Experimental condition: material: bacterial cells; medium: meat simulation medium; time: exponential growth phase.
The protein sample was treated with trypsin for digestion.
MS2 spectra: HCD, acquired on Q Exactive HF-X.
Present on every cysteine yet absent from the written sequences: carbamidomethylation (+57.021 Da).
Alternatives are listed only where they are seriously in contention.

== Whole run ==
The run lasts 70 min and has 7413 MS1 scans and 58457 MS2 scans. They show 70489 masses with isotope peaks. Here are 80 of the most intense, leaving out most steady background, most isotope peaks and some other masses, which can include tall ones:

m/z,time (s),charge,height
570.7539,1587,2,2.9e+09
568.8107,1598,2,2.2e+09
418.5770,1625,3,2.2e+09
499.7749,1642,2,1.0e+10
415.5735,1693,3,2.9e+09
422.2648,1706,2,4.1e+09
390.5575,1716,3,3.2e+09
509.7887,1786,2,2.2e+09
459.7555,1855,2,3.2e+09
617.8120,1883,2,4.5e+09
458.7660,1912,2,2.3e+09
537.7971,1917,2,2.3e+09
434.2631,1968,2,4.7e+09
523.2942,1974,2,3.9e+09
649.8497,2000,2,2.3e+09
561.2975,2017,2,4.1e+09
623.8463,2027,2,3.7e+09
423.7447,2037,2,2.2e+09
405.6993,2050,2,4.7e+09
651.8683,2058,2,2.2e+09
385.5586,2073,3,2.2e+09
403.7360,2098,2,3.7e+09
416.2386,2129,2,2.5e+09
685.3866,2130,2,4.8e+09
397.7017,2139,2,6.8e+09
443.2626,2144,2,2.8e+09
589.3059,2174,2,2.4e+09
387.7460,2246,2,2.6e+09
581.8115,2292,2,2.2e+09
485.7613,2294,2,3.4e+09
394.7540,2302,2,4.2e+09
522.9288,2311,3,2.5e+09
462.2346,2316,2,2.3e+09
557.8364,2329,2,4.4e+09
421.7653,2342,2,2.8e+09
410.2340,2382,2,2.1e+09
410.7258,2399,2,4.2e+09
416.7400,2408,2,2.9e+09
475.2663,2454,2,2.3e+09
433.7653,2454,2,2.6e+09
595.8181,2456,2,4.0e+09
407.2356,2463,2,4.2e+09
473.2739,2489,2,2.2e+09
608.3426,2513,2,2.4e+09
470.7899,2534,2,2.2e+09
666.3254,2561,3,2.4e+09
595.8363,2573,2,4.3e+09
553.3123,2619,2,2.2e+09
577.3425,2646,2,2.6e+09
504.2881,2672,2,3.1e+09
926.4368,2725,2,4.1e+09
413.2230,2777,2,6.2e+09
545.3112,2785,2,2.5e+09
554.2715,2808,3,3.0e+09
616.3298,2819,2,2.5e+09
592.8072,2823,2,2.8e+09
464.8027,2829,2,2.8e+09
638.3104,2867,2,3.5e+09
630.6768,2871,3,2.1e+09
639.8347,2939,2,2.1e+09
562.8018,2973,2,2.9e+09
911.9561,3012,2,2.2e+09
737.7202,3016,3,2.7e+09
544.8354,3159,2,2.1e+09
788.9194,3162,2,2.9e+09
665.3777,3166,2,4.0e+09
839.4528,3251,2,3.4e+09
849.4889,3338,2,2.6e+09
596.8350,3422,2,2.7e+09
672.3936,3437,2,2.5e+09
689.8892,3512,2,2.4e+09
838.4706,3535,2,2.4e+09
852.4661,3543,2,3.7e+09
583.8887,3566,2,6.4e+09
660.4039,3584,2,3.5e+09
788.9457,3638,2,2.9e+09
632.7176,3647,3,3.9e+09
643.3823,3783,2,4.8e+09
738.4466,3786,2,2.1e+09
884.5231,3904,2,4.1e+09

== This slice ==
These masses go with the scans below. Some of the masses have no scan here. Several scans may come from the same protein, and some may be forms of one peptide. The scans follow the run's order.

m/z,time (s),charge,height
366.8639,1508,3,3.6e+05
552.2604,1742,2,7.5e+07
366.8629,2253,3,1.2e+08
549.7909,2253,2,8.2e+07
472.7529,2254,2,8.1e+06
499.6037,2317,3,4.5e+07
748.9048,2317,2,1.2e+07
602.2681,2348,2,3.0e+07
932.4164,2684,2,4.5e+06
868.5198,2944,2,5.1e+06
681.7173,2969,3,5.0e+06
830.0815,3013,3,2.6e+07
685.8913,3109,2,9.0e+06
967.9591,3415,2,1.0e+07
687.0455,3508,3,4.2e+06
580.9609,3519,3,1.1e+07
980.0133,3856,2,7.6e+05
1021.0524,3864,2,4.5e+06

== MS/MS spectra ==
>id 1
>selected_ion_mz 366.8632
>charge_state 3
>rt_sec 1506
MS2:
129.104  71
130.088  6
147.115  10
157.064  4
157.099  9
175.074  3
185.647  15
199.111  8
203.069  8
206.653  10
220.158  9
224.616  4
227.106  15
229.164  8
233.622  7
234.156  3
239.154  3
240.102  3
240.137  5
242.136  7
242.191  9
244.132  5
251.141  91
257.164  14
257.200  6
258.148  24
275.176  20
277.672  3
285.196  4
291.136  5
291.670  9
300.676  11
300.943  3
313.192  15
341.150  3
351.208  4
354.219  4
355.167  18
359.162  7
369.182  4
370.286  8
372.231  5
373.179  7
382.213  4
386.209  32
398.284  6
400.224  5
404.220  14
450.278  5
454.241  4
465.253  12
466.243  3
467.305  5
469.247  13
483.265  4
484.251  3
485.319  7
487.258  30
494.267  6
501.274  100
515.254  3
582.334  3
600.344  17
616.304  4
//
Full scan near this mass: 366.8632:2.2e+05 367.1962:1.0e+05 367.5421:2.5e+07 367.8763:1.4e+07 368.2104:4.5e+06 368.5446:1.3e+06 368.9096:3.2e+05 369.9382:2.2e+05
Best match: unassigned

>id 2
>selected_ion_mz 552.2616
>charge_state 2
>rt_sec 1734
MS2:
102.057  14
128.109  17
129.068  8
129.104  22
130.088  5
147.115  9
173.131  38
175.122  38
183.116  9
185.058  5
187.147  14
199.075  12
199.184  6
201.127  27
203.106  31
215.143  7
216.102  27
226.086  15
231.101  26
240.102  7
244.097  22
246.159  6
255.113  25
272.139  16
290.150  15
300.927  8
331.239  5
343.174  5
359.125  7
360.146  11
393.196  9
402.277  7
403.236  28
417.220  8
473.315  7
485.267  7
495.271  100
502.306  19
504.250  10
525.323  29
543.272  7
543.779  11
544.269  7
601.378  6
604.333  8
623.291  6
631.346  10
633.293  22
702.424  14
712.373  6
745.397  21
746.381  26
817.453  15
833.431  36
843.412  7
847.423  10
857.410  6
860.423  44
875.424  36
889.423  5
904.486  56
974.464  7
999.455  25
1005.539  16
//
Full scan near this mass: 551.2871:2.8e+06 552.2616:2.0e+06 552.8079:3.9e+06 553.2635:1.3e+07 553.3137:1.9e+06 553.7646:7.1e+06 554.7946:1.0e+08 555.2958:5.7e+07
Best match: NEDNEVIDR
Confidence: near certain
Fragment annotation: 860.423 = y7 | 175.122 = y1 | 403.236 = y3 | 216.102 = a2 | 244.097 = b2 | 745.397 = y6 | 502.306 = y4 | 272.139 = y2-H2O | 226.086 = b2-H2O | 290.150 = y2 | 102.057 = imm. E | 631.346 = y5 | 359.125 = b3
Looks chimeric with: VTSDTQAAALK (2+), giving 147.115 = y1 | 201.127 = b2 | 331.239 = y3 | 402.277 = y4 | 473.315 = y5 | 601.378 = y6 | 702.424 = y7 | 817.453 = y8 | 904.486 = y9 | 1005.539 = y10

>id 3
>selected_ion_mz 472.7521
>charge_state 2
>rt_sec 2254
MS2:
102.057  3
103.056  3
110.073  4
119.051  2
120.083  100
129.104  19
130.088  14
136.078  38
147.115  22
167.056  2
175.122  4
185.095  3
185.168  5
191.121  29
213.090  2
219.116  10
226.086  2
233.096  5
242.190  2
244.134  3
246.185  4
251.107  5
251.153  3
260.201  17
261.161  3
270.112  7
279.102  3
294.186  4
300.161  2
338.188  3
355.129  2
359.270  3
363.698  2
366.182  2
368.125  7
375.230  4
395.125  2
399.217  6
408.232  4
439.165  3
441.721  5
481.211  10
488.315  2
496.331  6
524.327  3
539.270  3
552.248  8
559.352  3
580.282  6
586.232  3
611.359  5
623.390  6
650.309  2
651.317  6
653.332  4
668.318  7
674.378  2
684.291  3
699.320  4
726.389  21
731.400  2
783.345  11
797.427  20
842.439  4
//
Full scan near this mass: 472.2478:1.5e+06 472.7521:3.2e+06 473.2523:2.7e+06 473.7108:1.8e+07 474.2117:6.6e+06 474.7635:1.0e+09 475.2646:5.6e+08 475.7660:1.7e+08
Best match: FADDHLVK
Confidence: near certain
Fragment annotation: 120.083 = imm. F | 191.121 = a2 | 147.115 = y1 | 726.389 = y6 | 797.427 = y7 | 129.104 = y1-H2O | 130.088 = y1-NH3 | 219.116 = b2 | 481.211 = int(DDHL) | 368.125 = int(DDH) | 496.331 = y4 | 399.217 = y7^2 | 611.359 = y5 | 699.320 = b6 | 246.185 = y2 | 110.073 = imm. H | 251.153 = int(HL) | 586.232 = b5 | 439.165 = int(ADDH) | 359.270 = y3 | 366.182 = int(DHL) | 363.698 = y6^2

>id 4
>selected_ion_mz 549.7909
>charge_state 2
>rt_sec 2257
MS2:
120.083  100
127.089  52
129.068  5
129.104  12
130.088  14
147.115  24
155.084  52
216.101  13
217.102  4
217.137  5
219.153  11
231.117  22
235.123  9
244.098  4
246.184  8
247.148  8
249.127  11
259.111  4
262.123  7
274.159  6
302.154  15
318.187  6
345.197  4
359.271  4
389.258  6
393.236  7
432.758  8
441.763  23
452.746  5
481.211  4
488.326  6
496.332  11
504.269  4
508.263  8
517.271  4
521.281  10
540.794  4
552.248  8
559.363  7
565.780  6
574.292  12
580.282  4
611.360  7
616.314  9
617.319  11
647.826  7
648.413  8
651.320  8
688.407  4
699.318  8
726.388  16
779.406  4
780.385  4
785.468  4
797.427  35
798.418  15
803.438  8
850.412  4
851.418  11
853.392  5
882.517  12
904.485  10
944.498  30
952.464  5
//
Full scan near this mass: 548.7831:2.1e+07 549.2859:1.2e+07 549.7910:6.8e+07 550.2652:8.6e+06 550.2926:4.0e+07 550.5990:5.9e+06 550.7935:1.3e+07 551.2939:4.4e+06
Compared with scan 3, this peptide measures about 154.08 Da heavier. The two peak together, so the shorter may have broken off the longer in the ion source. Shared peaks include that scan's y1, y2, y3, y4, y5, y6 and y7. Moved by the same mass: that scan's b6 to 853.392 (b8 here).
Best match: GPFADDHLVK
Confidence: near certain
Fragment annotation: 120.083 = imm. F | 155.084 = b2 | 127.089 = a2 | 797.427 = y7 | 944.498 = y8 | 147.115 = y1 | 726.388 = y6 | 302.154 = b3 | 130.088 = y1-NH3 | 129.104 = y1-H2O | 496.332 = y4 | 521.281 = y9^2 | 246.184 = y2 | 611.360 = y5 | 274.159 = a3 | 952.464 = b9 | 853.392 = b8 | 481.211 = int(DDHL) | 359.271 = y3

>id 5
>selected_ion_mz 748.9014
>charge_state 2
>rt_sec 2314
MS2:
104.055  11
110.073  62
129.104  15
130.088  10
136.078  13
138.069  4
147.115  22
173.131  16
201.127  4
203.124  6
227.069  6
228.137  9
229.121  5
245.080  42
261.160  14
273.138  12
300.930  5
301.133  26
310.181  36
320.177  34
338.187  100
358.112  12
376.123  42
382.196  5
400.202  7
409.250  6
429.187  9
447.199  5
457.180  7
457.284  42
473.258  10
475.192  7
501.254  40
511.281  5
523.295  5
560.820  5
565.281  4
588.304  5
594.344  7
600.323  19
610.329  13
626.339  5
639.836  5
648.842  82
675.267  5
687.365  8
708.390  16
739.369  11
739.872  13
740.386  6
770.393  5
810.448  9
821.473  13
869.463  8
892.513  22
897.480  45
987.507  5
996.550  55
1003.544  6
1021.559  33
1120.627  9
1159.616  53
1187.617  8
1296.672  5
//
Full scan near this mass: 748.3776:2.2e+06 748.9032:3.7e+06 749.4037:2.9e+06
Best match: SIHYVSTVSNVYK
Confidence: near certain
Fragment annotation: 338.187 = b3 | 648.842 = y11^2 | 110.073 = imm. H | 996.550 = y9 | 1159.616 = y10 | 897.480 = y8 | 501.254 = b4 | 310.181 = y2 | 320.177 = b3-H2O | 301.133 = int(HY) | 147.115 = y1 | 600.323 = b5 | 173.131 = a2 | 129.104 = y1-H2O | 136.078 = imm. Y | 610.329 = y5 | 273.138 = int(HY-CO) | 130.088 = y1-NH3 | 473.258 = a4 | 810.448 = y7 | 1187.617 = b11 | 869.463 = b8-H2O | 400.202 = int(HYV) | 740.386 = parent-NH3^2 | 409.250 = y3 | 523.295 = y4 | 1296.672 = y11 | 639.836 = y11-H2O^2 | 770.393 = b7-H2O | 201.127 = b2
Looks chimeric with: EDMVEAINHPVNK (2+), giving 245.080 = b2 | 261.160 = y2 | 376.123 = b3 | 457.284 = y4 | 475.192 = b4 | 594.344 = y5 | 708.390 = y6 | 821.473 = y7 | 892.513 = y8 | 1021.559 = y9 | 1120.627 = y10

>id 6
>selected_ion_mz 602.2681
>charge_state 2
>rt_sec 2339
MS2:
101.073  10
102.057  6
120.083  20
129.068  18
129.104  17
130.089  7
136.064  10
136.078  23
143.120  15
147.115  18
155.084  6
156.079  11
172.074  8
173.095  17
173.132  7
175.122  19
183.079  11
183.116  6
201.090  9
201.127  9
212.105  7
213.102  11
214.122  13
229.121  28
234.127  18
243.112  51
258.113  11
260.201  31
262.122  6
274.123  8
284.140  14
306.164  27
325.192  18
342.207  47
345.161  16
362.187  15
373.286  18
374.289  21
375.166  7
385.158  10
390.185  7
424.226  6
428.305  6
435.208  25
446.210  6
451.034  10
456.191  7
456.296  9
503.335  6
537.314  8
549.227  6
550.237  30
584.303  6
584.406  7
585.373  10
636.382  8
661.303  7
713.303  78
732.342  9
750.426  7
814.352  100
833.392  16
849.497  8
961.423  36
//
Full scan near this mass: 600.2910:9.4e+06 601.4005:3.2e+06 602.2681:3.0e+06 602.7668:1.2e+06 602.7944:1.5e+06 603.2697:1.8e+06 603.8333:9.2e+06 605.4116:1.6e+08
Best match: AGNFTYDEMR
Confidence: near certain
Fragment annotation: 814.352 = y6 | 713.303 = y5 | 243.112 = b3 | 961.423 = y7 | 550.237 = y4 | 306.164 = y2 | 435.208 = y3 | 136.078 = imm. Y | 120.083 = imm. F | 175.122 = y1 | 234.127 = int(NF-CO) | 129.068 = b2 | 362.187 = a4 | 101.073 = a2 | 172.074 = int(GN) | 390.185 = b4 | 262.122 = int(NF) | 102.057 = imm. E

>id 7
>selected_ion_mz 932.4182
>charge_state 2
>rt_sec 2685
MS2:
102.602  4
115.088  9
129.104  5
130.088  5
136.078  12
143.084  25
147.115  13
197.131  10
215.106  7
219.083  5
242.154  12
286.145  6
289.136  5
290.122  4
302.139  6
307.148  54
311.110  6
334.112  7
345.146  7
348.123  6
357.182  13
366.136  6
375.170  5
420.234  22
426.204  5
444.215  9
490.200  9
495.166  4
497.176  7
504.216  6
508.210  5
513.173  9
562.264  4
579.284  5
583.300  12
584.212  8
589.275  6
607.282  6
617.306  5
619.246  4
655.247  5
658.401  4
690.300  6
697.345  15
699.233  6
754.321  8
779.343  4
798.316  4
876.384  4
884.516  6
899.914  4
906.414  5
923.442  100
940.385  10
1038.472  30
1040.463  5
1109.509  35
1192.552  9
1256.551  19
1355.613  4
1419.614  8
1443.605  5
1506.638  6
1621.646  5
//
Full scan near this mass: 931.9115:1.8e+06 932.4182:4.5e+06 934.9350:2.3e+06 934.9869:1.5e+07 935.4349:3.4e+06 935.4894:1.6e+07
Best match: AAVDSYM[Oxidation]ADPENYICK via the M+1 peak
Confidence: near certain
Fragment annotation: 923.442 = y7 | 307.148 = y2 | 1109.509 = y9 | 1038.472 = y8 | 143.084 = b2 | 420.234 = y3 | 1256.551 = y10 | 697.345 = y5 | 357.182 = b4 | 147.115 = y1 | 242.154 = b3 | 136.078 = imm. Y | 583.300 = y4 | 940.385 = b9 | 444.215 = b5 | 1192.552 = y10-CH4SO | 115.088 = a2 | 513.173 = int(DSYM[Oxidation]) | 1419.614 = y11 | 754.321 = b7 | 215.106 = int(VD) | 497.176 = int(YM[Oxidation]AD) | 334.112 = int(M[Oxidation]AD) | 607.282 = b6 | 1506.638 = y12 | 311.110 = int(YM[Oxidation]) | 348.123 = int(DSY-H2O) | 504.216 = int(PENY) | 286.145 = int(AVD) | 589.275 = b6-H2O | 302.139 = int(VDS) | 366.136 = int(DSY) | 579.284 = a6 | 219.083 = int(M[Oxidation]A) | 426.204 = b5-H2O | 617.306 = int(PENYI) | 906.414 = y7-NH3 | 129.104 = y1-H2O | 130.088 = y1-NH3 | 1443.605 = b13 | 289.136 = y2-H2O | 1355.613 = y11-CH4SO | 876.384 = b9-CH4SO | 290.122 = y2-NH3 | 899.914 = parent-CH4SO^2

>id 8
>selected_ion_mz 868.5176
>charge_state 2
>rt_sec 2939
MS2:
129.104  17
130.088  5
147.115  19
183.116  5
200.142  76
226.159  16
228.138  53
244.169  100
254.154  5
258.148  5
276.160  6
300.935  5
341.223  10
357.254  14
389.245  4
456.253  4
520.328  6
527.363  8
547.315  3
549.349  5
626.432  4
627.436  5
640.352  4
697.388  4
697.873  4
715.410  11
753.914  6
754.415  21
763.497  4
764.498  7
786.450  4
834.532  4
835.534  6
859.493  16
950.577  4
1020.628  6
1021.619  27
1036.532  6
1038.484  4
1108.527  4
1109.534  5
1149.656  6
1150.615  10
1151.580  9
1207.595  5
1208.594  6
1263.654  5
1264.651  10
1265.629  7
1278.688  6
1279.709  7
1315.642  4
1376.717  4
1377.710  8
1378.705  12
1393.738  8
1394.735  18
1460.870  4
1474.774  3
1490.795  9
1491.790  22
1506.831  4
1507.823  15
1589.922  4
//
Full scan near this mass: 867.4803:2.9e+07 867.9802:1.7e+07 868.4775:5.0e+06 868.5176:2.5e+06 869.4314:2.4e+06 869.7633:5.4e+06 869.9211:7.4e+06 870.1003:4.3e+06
Best match: ELIRPEVLAPAGTLEK
Confidence: very likely
Fragment annotation: 1021.619 = b9 | 147.115 = y1 | 129.104 = y1-H2O | 715.410 = y7 | 276.160 = y2 | 130.088 = y1-NH3 | 258.148 = y2-H2O | 950.577 = b8 | 1589.922 = b15 | 389.245 = y3 | 1460.870 = b14 | 786.450 = y8 | 547.315 = y5
Looks chimeric with: NILDEENAAHVGIIPK (2+), giving 228.138 = b2 | 244.169 = y2 | 341.223 = b3 | 357.254 = y3 | 456.253 = b4 | 527.363 = y5 | 626.432 = y6 | 763.497 = y7 | 834.532 = y8

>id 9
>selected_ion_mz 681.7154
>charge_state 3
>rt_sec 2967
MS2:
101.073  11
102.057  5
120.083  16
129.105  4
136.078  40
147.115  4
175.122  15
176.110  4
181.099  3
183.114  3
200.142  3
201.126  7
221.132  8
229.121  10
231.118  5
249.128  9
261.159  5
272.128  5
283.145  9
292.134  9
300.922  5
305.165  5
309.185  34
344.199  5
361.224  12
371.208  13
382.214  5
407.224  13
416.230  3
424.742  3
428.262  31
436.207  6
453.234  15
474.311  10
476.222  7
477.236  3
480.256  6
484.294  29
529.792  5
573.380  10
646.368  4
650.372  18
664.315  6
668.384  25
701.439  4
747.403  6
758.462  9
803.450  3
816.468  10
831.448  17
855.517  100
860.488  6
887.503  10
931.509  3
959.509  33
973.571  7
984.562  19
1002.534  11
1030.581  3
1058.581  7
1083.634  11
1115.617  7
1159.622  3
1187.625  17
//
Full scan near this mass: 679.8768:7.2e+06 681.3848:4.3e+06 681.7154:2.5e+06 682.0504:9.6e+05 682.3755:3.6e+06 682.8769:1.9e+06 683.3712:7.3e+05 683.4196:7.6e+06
Best match: unknown

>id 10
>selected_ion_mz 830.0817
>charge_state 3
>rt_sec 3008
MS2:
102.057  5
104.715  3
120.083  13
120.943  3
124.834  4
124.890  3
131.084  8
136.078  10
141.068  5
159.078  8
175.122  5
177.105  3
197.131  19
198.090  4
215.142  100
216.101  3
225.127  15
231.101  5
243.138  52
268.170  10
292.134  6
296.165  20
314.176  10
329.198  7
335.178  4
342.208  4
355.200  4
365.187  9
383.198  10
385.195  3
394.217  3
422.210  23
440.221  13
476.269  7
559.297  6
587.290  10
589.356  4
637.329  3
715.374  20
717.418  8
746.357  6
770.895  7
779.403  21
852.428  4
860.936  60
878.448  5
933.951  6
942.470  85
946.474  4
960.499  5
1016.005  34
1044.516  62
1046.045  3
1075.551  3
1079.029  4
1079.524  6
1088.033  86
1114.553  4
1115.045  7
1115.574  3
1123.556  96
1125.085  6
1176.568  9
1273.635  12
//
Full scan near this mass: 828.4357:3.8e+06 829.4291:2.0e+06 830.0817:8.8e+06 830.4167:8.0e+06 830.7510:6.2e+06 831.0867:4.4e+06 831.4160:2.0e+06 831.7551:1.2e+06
Best match: ELASGFYYQRPSENEQLFGPR
Confidence: near certain
Fragment annotation: 215.142 = a2 | 1123.556 = y19^2 | 1088.033 = y18^2 | 942.470 = y15^2 | 1044.516 = y17^2 | 860.936 = y14^2 | 243.138 = b2 | 1016.005 = y16^2 | 779.403 = y13^2 | 296.165 = b3-H2O | 715.374 = y12^2 | 225.127 = b2-H2O | 120.083 = imm. F | 440.221 = b5-H2O | 1273.635 = y11 | 587.290 = b6-H2O | 383.198 = b4-H2O | 136.078 = imm. Y | 314.176 = b3 | 717.418 = y6 | 131.084 = int(AS-CO) | 159.078 = int(AS) | 329.198 = y3 | 1115.045 = y19-NH3^2 | 476.269 = y4 | 770.895 = y13-NH3^2 | 1079.524 = y18-NH3^2 | 933.951 = y15-NH3^2 | 292.134 = int(YQ) | 102.057 = a1 | 175.122 = y1 | 960.499 = y8 | 141.068 = int(AS-H2O) | 198.090 = int(ASG-H2O) | 852.428 = y14-NH3^2 | 1114.553 = y19-H2O^2 | 1079.029 = y18-H2O^2 | 589.356 = y5 | 216.101 = int(ASG)

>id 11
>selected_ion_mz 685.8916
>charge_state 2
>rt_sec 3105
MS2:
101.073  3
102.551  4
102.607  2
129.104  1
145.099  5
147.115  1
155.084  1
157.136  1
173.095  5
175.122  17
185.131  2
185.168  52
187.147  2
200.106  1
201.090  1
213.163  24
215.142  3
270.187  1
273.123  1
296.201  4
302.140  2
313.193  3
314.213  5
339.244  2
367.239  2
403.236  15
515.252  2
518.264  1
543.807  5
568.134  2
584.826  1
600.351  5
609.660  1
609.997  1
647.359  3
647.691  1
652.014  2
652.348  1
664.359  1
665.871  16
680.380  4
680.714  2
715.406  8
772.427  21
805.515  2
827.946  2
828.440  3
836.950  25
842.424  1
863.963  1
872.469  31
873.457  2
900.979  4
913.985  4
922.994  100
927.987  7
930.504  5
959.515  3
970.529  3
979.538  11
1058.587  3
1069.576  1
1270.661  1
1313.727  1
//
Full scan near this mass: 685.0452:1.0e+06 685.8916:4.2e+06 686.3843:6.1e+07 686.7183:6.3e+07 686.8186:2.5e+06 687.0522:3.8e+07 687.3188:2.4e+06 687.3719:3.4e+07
Best match: LAQVEQELAELK
Confidence: very likely
Fragment annotation: 101.073 = imm. Q | 313.193 = b3 | 1058.587 = y9 | 959.515 = y8 | 185.131 = b2 | 157.136 = a2 | 652.348 = b6-NH3 | 584.826 = y10-H2O^2 | 147.115 = y1 | 129.104 = y1-H2O

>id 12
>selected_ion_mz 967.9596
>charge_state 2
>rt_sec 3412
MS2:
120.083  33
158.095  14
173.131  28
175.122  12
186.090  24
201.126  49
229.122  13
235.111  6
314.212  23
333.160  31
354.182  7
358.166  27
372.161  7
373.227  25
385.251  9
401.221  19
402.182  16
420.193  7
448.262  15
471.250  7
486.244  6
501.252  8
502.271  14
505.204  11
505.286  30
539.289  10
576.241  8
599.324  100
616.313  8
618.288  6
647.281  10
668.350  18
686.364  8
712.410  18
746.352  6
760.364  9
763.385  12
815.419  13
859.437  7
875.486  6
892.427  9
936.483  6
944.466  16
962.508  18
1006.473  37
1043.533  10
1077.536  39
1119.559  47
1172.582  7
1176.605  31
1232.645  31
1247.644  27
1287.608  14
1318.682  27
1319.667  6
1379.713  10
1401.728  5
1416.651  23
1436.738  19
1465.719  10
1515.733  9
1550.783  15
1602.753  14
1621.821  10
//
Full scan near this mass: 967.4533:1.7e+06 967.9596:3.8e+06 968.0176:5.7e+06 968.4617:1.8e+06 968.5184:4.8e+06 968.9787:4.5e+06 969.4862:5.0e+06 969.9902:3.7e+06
Best match: NAFSVEDEVEFYGPGFK
Confidence: near certain
Fragment annotation: 120.083 = imm. F | 333.160 = b3 | 505.286 = y5 | 186.090 = b2 | 1416.651 = y12 | 668.350 = y6 | 402.182 = b4-H2O | 944.466 = y8 | 448.262 = y4 | 158.095 = a2 | 1602.753 = y14 | 1287.608 = y11 | 815.419 = y7 | 1043.533 = y9 | 1515.733 = y13 | 501.252 = b5-H2O | 1172.582 = y10 | 420.193 = b4
Looks chimeric with: IDELM[Oxidation]AAVDSYIPTPER (2+), giving 175.122 = y1 | 229.122 = b2 | 358.166 = b3 | 401.221 = y3 | 471.250 = b4 | 502.271 = y4 | 599.324 = y5 | 618.288 = b5 | 712.410 = y6 | 760.364 = b7 | 859.437 = b8 | 962.508 = y8 | 1077.536 = y9 | 1176.605 = y10 | 1247.644 = y11 | 1318.682 = y12 | 1465.719 = y13

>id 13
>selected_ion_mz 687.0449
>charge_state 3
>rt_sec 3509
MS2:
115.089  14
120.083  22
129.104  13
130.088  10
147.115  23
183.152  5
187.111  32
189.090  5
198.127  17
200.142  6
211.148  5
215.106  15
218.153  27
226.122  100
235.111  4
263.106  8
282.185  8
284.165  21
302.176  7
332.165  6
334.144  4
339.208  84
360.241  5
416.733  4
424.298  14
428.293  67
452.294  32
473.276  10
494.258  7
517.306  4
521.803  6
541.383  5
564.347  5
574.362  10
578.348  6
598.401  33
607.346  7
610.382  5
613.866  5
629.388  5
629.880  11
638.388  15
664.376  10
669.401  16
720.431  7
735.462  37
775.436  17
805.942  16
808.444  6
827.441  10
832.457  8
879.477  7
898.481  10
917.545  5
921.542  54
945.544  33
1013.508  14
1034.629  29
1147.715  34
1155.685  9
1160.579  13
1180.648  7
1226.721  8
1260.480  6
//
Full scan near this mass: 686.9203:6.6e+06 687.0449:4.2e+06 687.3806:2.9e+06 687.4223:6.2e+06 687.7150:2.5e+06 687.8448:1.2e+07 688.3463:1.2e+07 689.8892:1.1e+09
Best match: STIFPSFVGTTIAVYDGRK
Confidence: very likely
Fragment annotation: 147.115 = y1 | 120.083 = imm. F | 284.165 = b3-H2O | 805.942 = y15^2 | 129.104 = y1-H2O | 130.088 = y1-NH3 | 879.477 = b8 | 1180.648 = y11 | 302.176 = b3 | 808.444 = y7 | 189.090 = b2 | 360.241 = y3
Looks chimeric with: DVFDAYFELQK (2+), giving 215.106 = b2 | 517.306 = y4 | 664.376 = y5 | 827.441 = y6 | 898.481 = y7 | 1013.508 = y8 | 1160.579 = y9

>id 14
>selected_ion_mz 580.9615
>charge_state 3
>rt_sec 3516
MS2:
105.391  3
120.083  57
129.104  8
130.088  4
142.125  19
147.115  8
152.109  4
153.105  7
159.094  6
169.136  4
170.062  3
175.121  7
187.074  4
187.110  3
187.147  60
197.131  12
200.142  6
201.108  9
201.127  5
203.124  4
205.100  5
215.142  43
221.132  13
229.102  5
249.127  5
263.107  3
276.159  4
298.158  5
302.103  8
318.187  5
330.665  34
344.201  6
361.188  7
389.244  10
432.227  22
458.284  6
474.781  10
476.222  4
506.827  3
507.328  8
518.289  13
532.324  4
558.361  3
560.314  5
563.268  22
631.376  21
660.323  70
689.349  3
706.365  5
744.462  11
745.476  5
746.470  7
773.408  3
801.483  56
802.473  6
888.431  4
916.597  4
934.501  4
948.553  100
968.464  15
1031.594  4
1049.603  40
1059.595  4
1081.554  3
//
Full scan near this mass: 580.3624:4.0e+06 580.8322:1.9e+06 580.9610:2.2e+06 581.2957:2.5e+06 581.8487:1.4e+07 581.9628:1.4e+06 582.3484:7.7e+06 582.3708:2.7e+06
Best match: WKYDLFDLPMAGER
Confidence: near certain
Fragment annotation: 660.323 = y6 | 120.083 = imm. F | 330.665 = y6^2 | 432.227 = y4 | 563.268 = y5 | 968.464 = b7 | 361.188 = y3 | 175.121 = y1 | 159.094 = imm. W | 706.365 = b5 | 298.158 = b2-NH3 | 888.431 = y8 | 476.222 = b7-NH3^2 | 1081.554 = b8 | 773.408 = y7
Looks chimeric with: ITFGLIELEK (2+), giving 147.115 = y1 | 215.142 = b2 | 276.159 = y2 | 389.244 = y3 | 518.289 = y4 | 532.324 = b5 | 631.376 = y5 | 744.462 = y6 | 801.483 = y7 | 948.553 = y8 | 1049.603 = y9

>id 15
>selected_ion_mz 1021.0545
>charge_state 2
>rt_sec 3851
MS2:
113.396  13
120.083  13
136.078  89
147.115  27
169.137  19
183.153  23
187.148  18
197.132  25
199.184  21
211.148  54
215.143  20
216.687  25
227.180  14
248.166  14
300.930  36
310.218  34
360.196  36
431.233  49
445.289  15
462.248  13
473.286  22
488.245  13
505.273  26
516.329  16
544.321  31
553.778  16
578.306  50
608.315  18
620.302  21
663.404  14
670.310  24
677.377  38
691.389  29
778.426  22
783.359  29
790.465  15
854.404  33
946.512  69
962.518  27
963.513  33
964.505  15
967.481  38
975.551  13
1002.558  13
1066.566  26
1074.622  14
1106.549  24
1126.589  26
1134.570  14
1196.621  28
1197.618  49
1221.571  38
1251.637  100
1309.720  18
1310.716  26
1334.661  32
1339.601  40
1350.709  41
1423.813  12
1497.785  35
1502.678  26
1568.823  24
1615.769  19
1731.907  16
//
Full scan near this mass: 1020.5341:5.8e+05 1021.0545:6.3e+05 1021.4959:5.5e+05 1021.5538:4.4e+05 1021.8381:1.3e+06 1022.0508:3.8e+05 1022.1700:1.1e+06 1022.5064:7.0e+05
Best match: IPVYAFVGQVLAYDEQTK
Confidence: near certain
Fragment annotation: 1251.637 = y11 | 136.078 = imm. Y | 211.148 = b2 | 578.306 = int(PVYAF) | 431.233 = int(PVYA) | 1350.709 = y12 | 677.377 = int(PVYAFV) | 967.481 = y8 | 360.196 = int(PVY) | 1497.785 = y13 | 310.218 = b3 | 854.404 = y7 | 544.321 = b5 | 783.359 = y6 | 691.389 = b6 | 147.115 = y1 | 505.273 = y4 | 1066.566 = y9 | 1568.823 = y14 | 183.153 = a2 | 473.286 = b4 | 620.302 = y5 | 516.329 = a5 | 1731.907 = y15 | 790.465 = b7 | 445.289 = a4 | 964.505 = y17^2 | 1074.622 = b10 | 248.166 = y2 | 120.083 = imm. F | 488.245 = y4-NH3 | 975.551 = b9

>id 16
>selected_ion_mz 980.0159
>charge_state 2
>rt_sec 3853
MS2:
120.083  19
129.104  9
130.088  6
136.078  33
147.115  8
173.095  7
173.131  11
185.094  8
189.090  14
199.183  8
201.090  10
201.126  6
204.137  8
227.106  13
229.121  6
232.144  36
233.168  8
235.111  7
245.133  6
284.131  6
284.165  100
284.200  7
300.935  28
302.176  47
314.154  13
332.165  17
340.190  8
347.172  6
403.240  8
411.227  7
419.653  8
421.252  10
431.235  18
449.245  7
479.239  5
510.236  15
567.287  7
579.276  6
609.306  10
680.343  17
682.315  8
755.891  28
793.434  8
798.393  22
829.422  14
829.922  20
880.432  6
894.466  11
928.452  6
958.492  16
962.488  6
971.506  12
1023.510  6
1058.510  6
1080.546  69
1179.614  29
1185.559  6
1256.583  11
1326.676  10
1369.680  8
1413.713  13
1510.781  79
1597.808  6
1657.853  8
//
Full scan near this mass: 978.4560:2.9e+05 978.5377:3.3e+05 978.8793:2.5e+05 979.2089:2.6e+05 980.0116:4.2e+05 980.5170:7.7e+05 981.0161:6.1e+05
Compared with scan 13, this peptide measures about 100.10 Da lighter. Shared peaks include scan 13's b2 and b3. Shifted by that mass, divided by the ion's charge: that scan's y11 to 1080.546 (y10 here), y15^2 to 755.891 (y14^2 here).
Best match: STIFPSFVGT[Formyl]TIAVYDGR
Confidence: likely
Other candidates: STIFPSFVGTT[Formyl]IAVYDGR [long shot]
The doubt is over which residue is modified.
Fragment annotation, taking the likeliest candidate: 284.165 = b3-H2O | 1510.781 = y14 | 1080.546 = y10 | 302.176 = b3 | 232.144 = y2 | 136.078 = imm. Y | 1179.614 = y11 | 755.891 = y14^2 | 829.922 = y15^2 isotope | 120.083 = imm. F | 431.235 = b4-H2O | 332.165 = int(FPS) | 680.343 = y6 | 510.236 = y4 | 829.422 = y15^2 | 189.090 = b2 | 1413.713 = y13 | 314.154 = int(FPS-H2O) | 971.506 = parent-NH3^2 | 894.466 = y8 | 1326.676 = y12 | 609.306 = y5 | 421.252 = a4 | 185.094 = int(PS) | 793.434 = y7 | 1657.853 = y15 | 449.245 = b4 | 284.200 = int(IAV) | 235.111 = int(SF) | 1023.510 = y9 | 347.172 = y3 | 245.133 = int(FP) | 479.239 = int(FPSF)

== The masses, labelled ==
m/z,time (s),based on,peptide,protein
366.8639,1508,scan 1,unlabelled,-
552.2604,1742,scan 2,NEDNEVIDR,yrrO
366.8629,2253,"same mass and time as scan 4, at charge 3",GPFADDHLVK,rpsS
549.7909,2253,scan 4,GPFADDHLVK,rpsS
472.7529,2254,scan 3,FADDHLVK,rpsS
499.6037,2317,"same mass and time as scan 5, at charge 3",SIHYVSTVSNVYK,yrrO
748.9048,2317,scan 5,SIHYVSTVSNVYK,yrrO
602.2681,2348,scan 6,AGNFTYDEMR,yrrO
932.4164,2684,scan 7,AAVDSYM[Oxidation]ADPENYICK via the M+1 peak,yrrO
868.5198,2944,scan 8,ELIRPEVLAPAGTLEK,yrrO
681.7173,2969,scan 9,unlabelled,-
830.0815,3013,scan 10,ELASGFYYQRPSENEQLFGPR,yrrO
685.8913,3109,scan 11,LAQVEQELAELK,DUF2339 domain-containing protein (A0A1D2LCT5)
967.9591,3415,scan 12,NAFSVEDEVEFYGPGFK,yrrO
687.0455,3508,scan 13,STIFPSFVGTTIAVYDGRK,rpsS
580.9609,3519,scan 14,WKYDLFDLPMAGER,yrrO
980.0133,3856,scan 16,STIFPSFVGT[Formyl]TIAVYDGR (site uncertain),rpsS
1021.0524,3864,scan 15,IPVYAFVGQVLAYDEQTK,yrrO

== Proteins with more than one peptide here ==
- Scans 2, 5, 6, 7, 8, 10, 12, 14 and 15: 9 peptides of Collagenase-like protease (yrrO, A0A1D2LTC6). These scans cover residues 4-19, 44-53, 202-215, 260-288, 302-322, 325-342, 350-366 and 377-385 of its 411 residues.
- Scans 3, 4, 13 and 16: 4 peptides of Small ribosomal subunit protein uS19 (rpsS, A0A1D2LH67). These scans cover residues 8-17 and 38-56 of its 91 residues.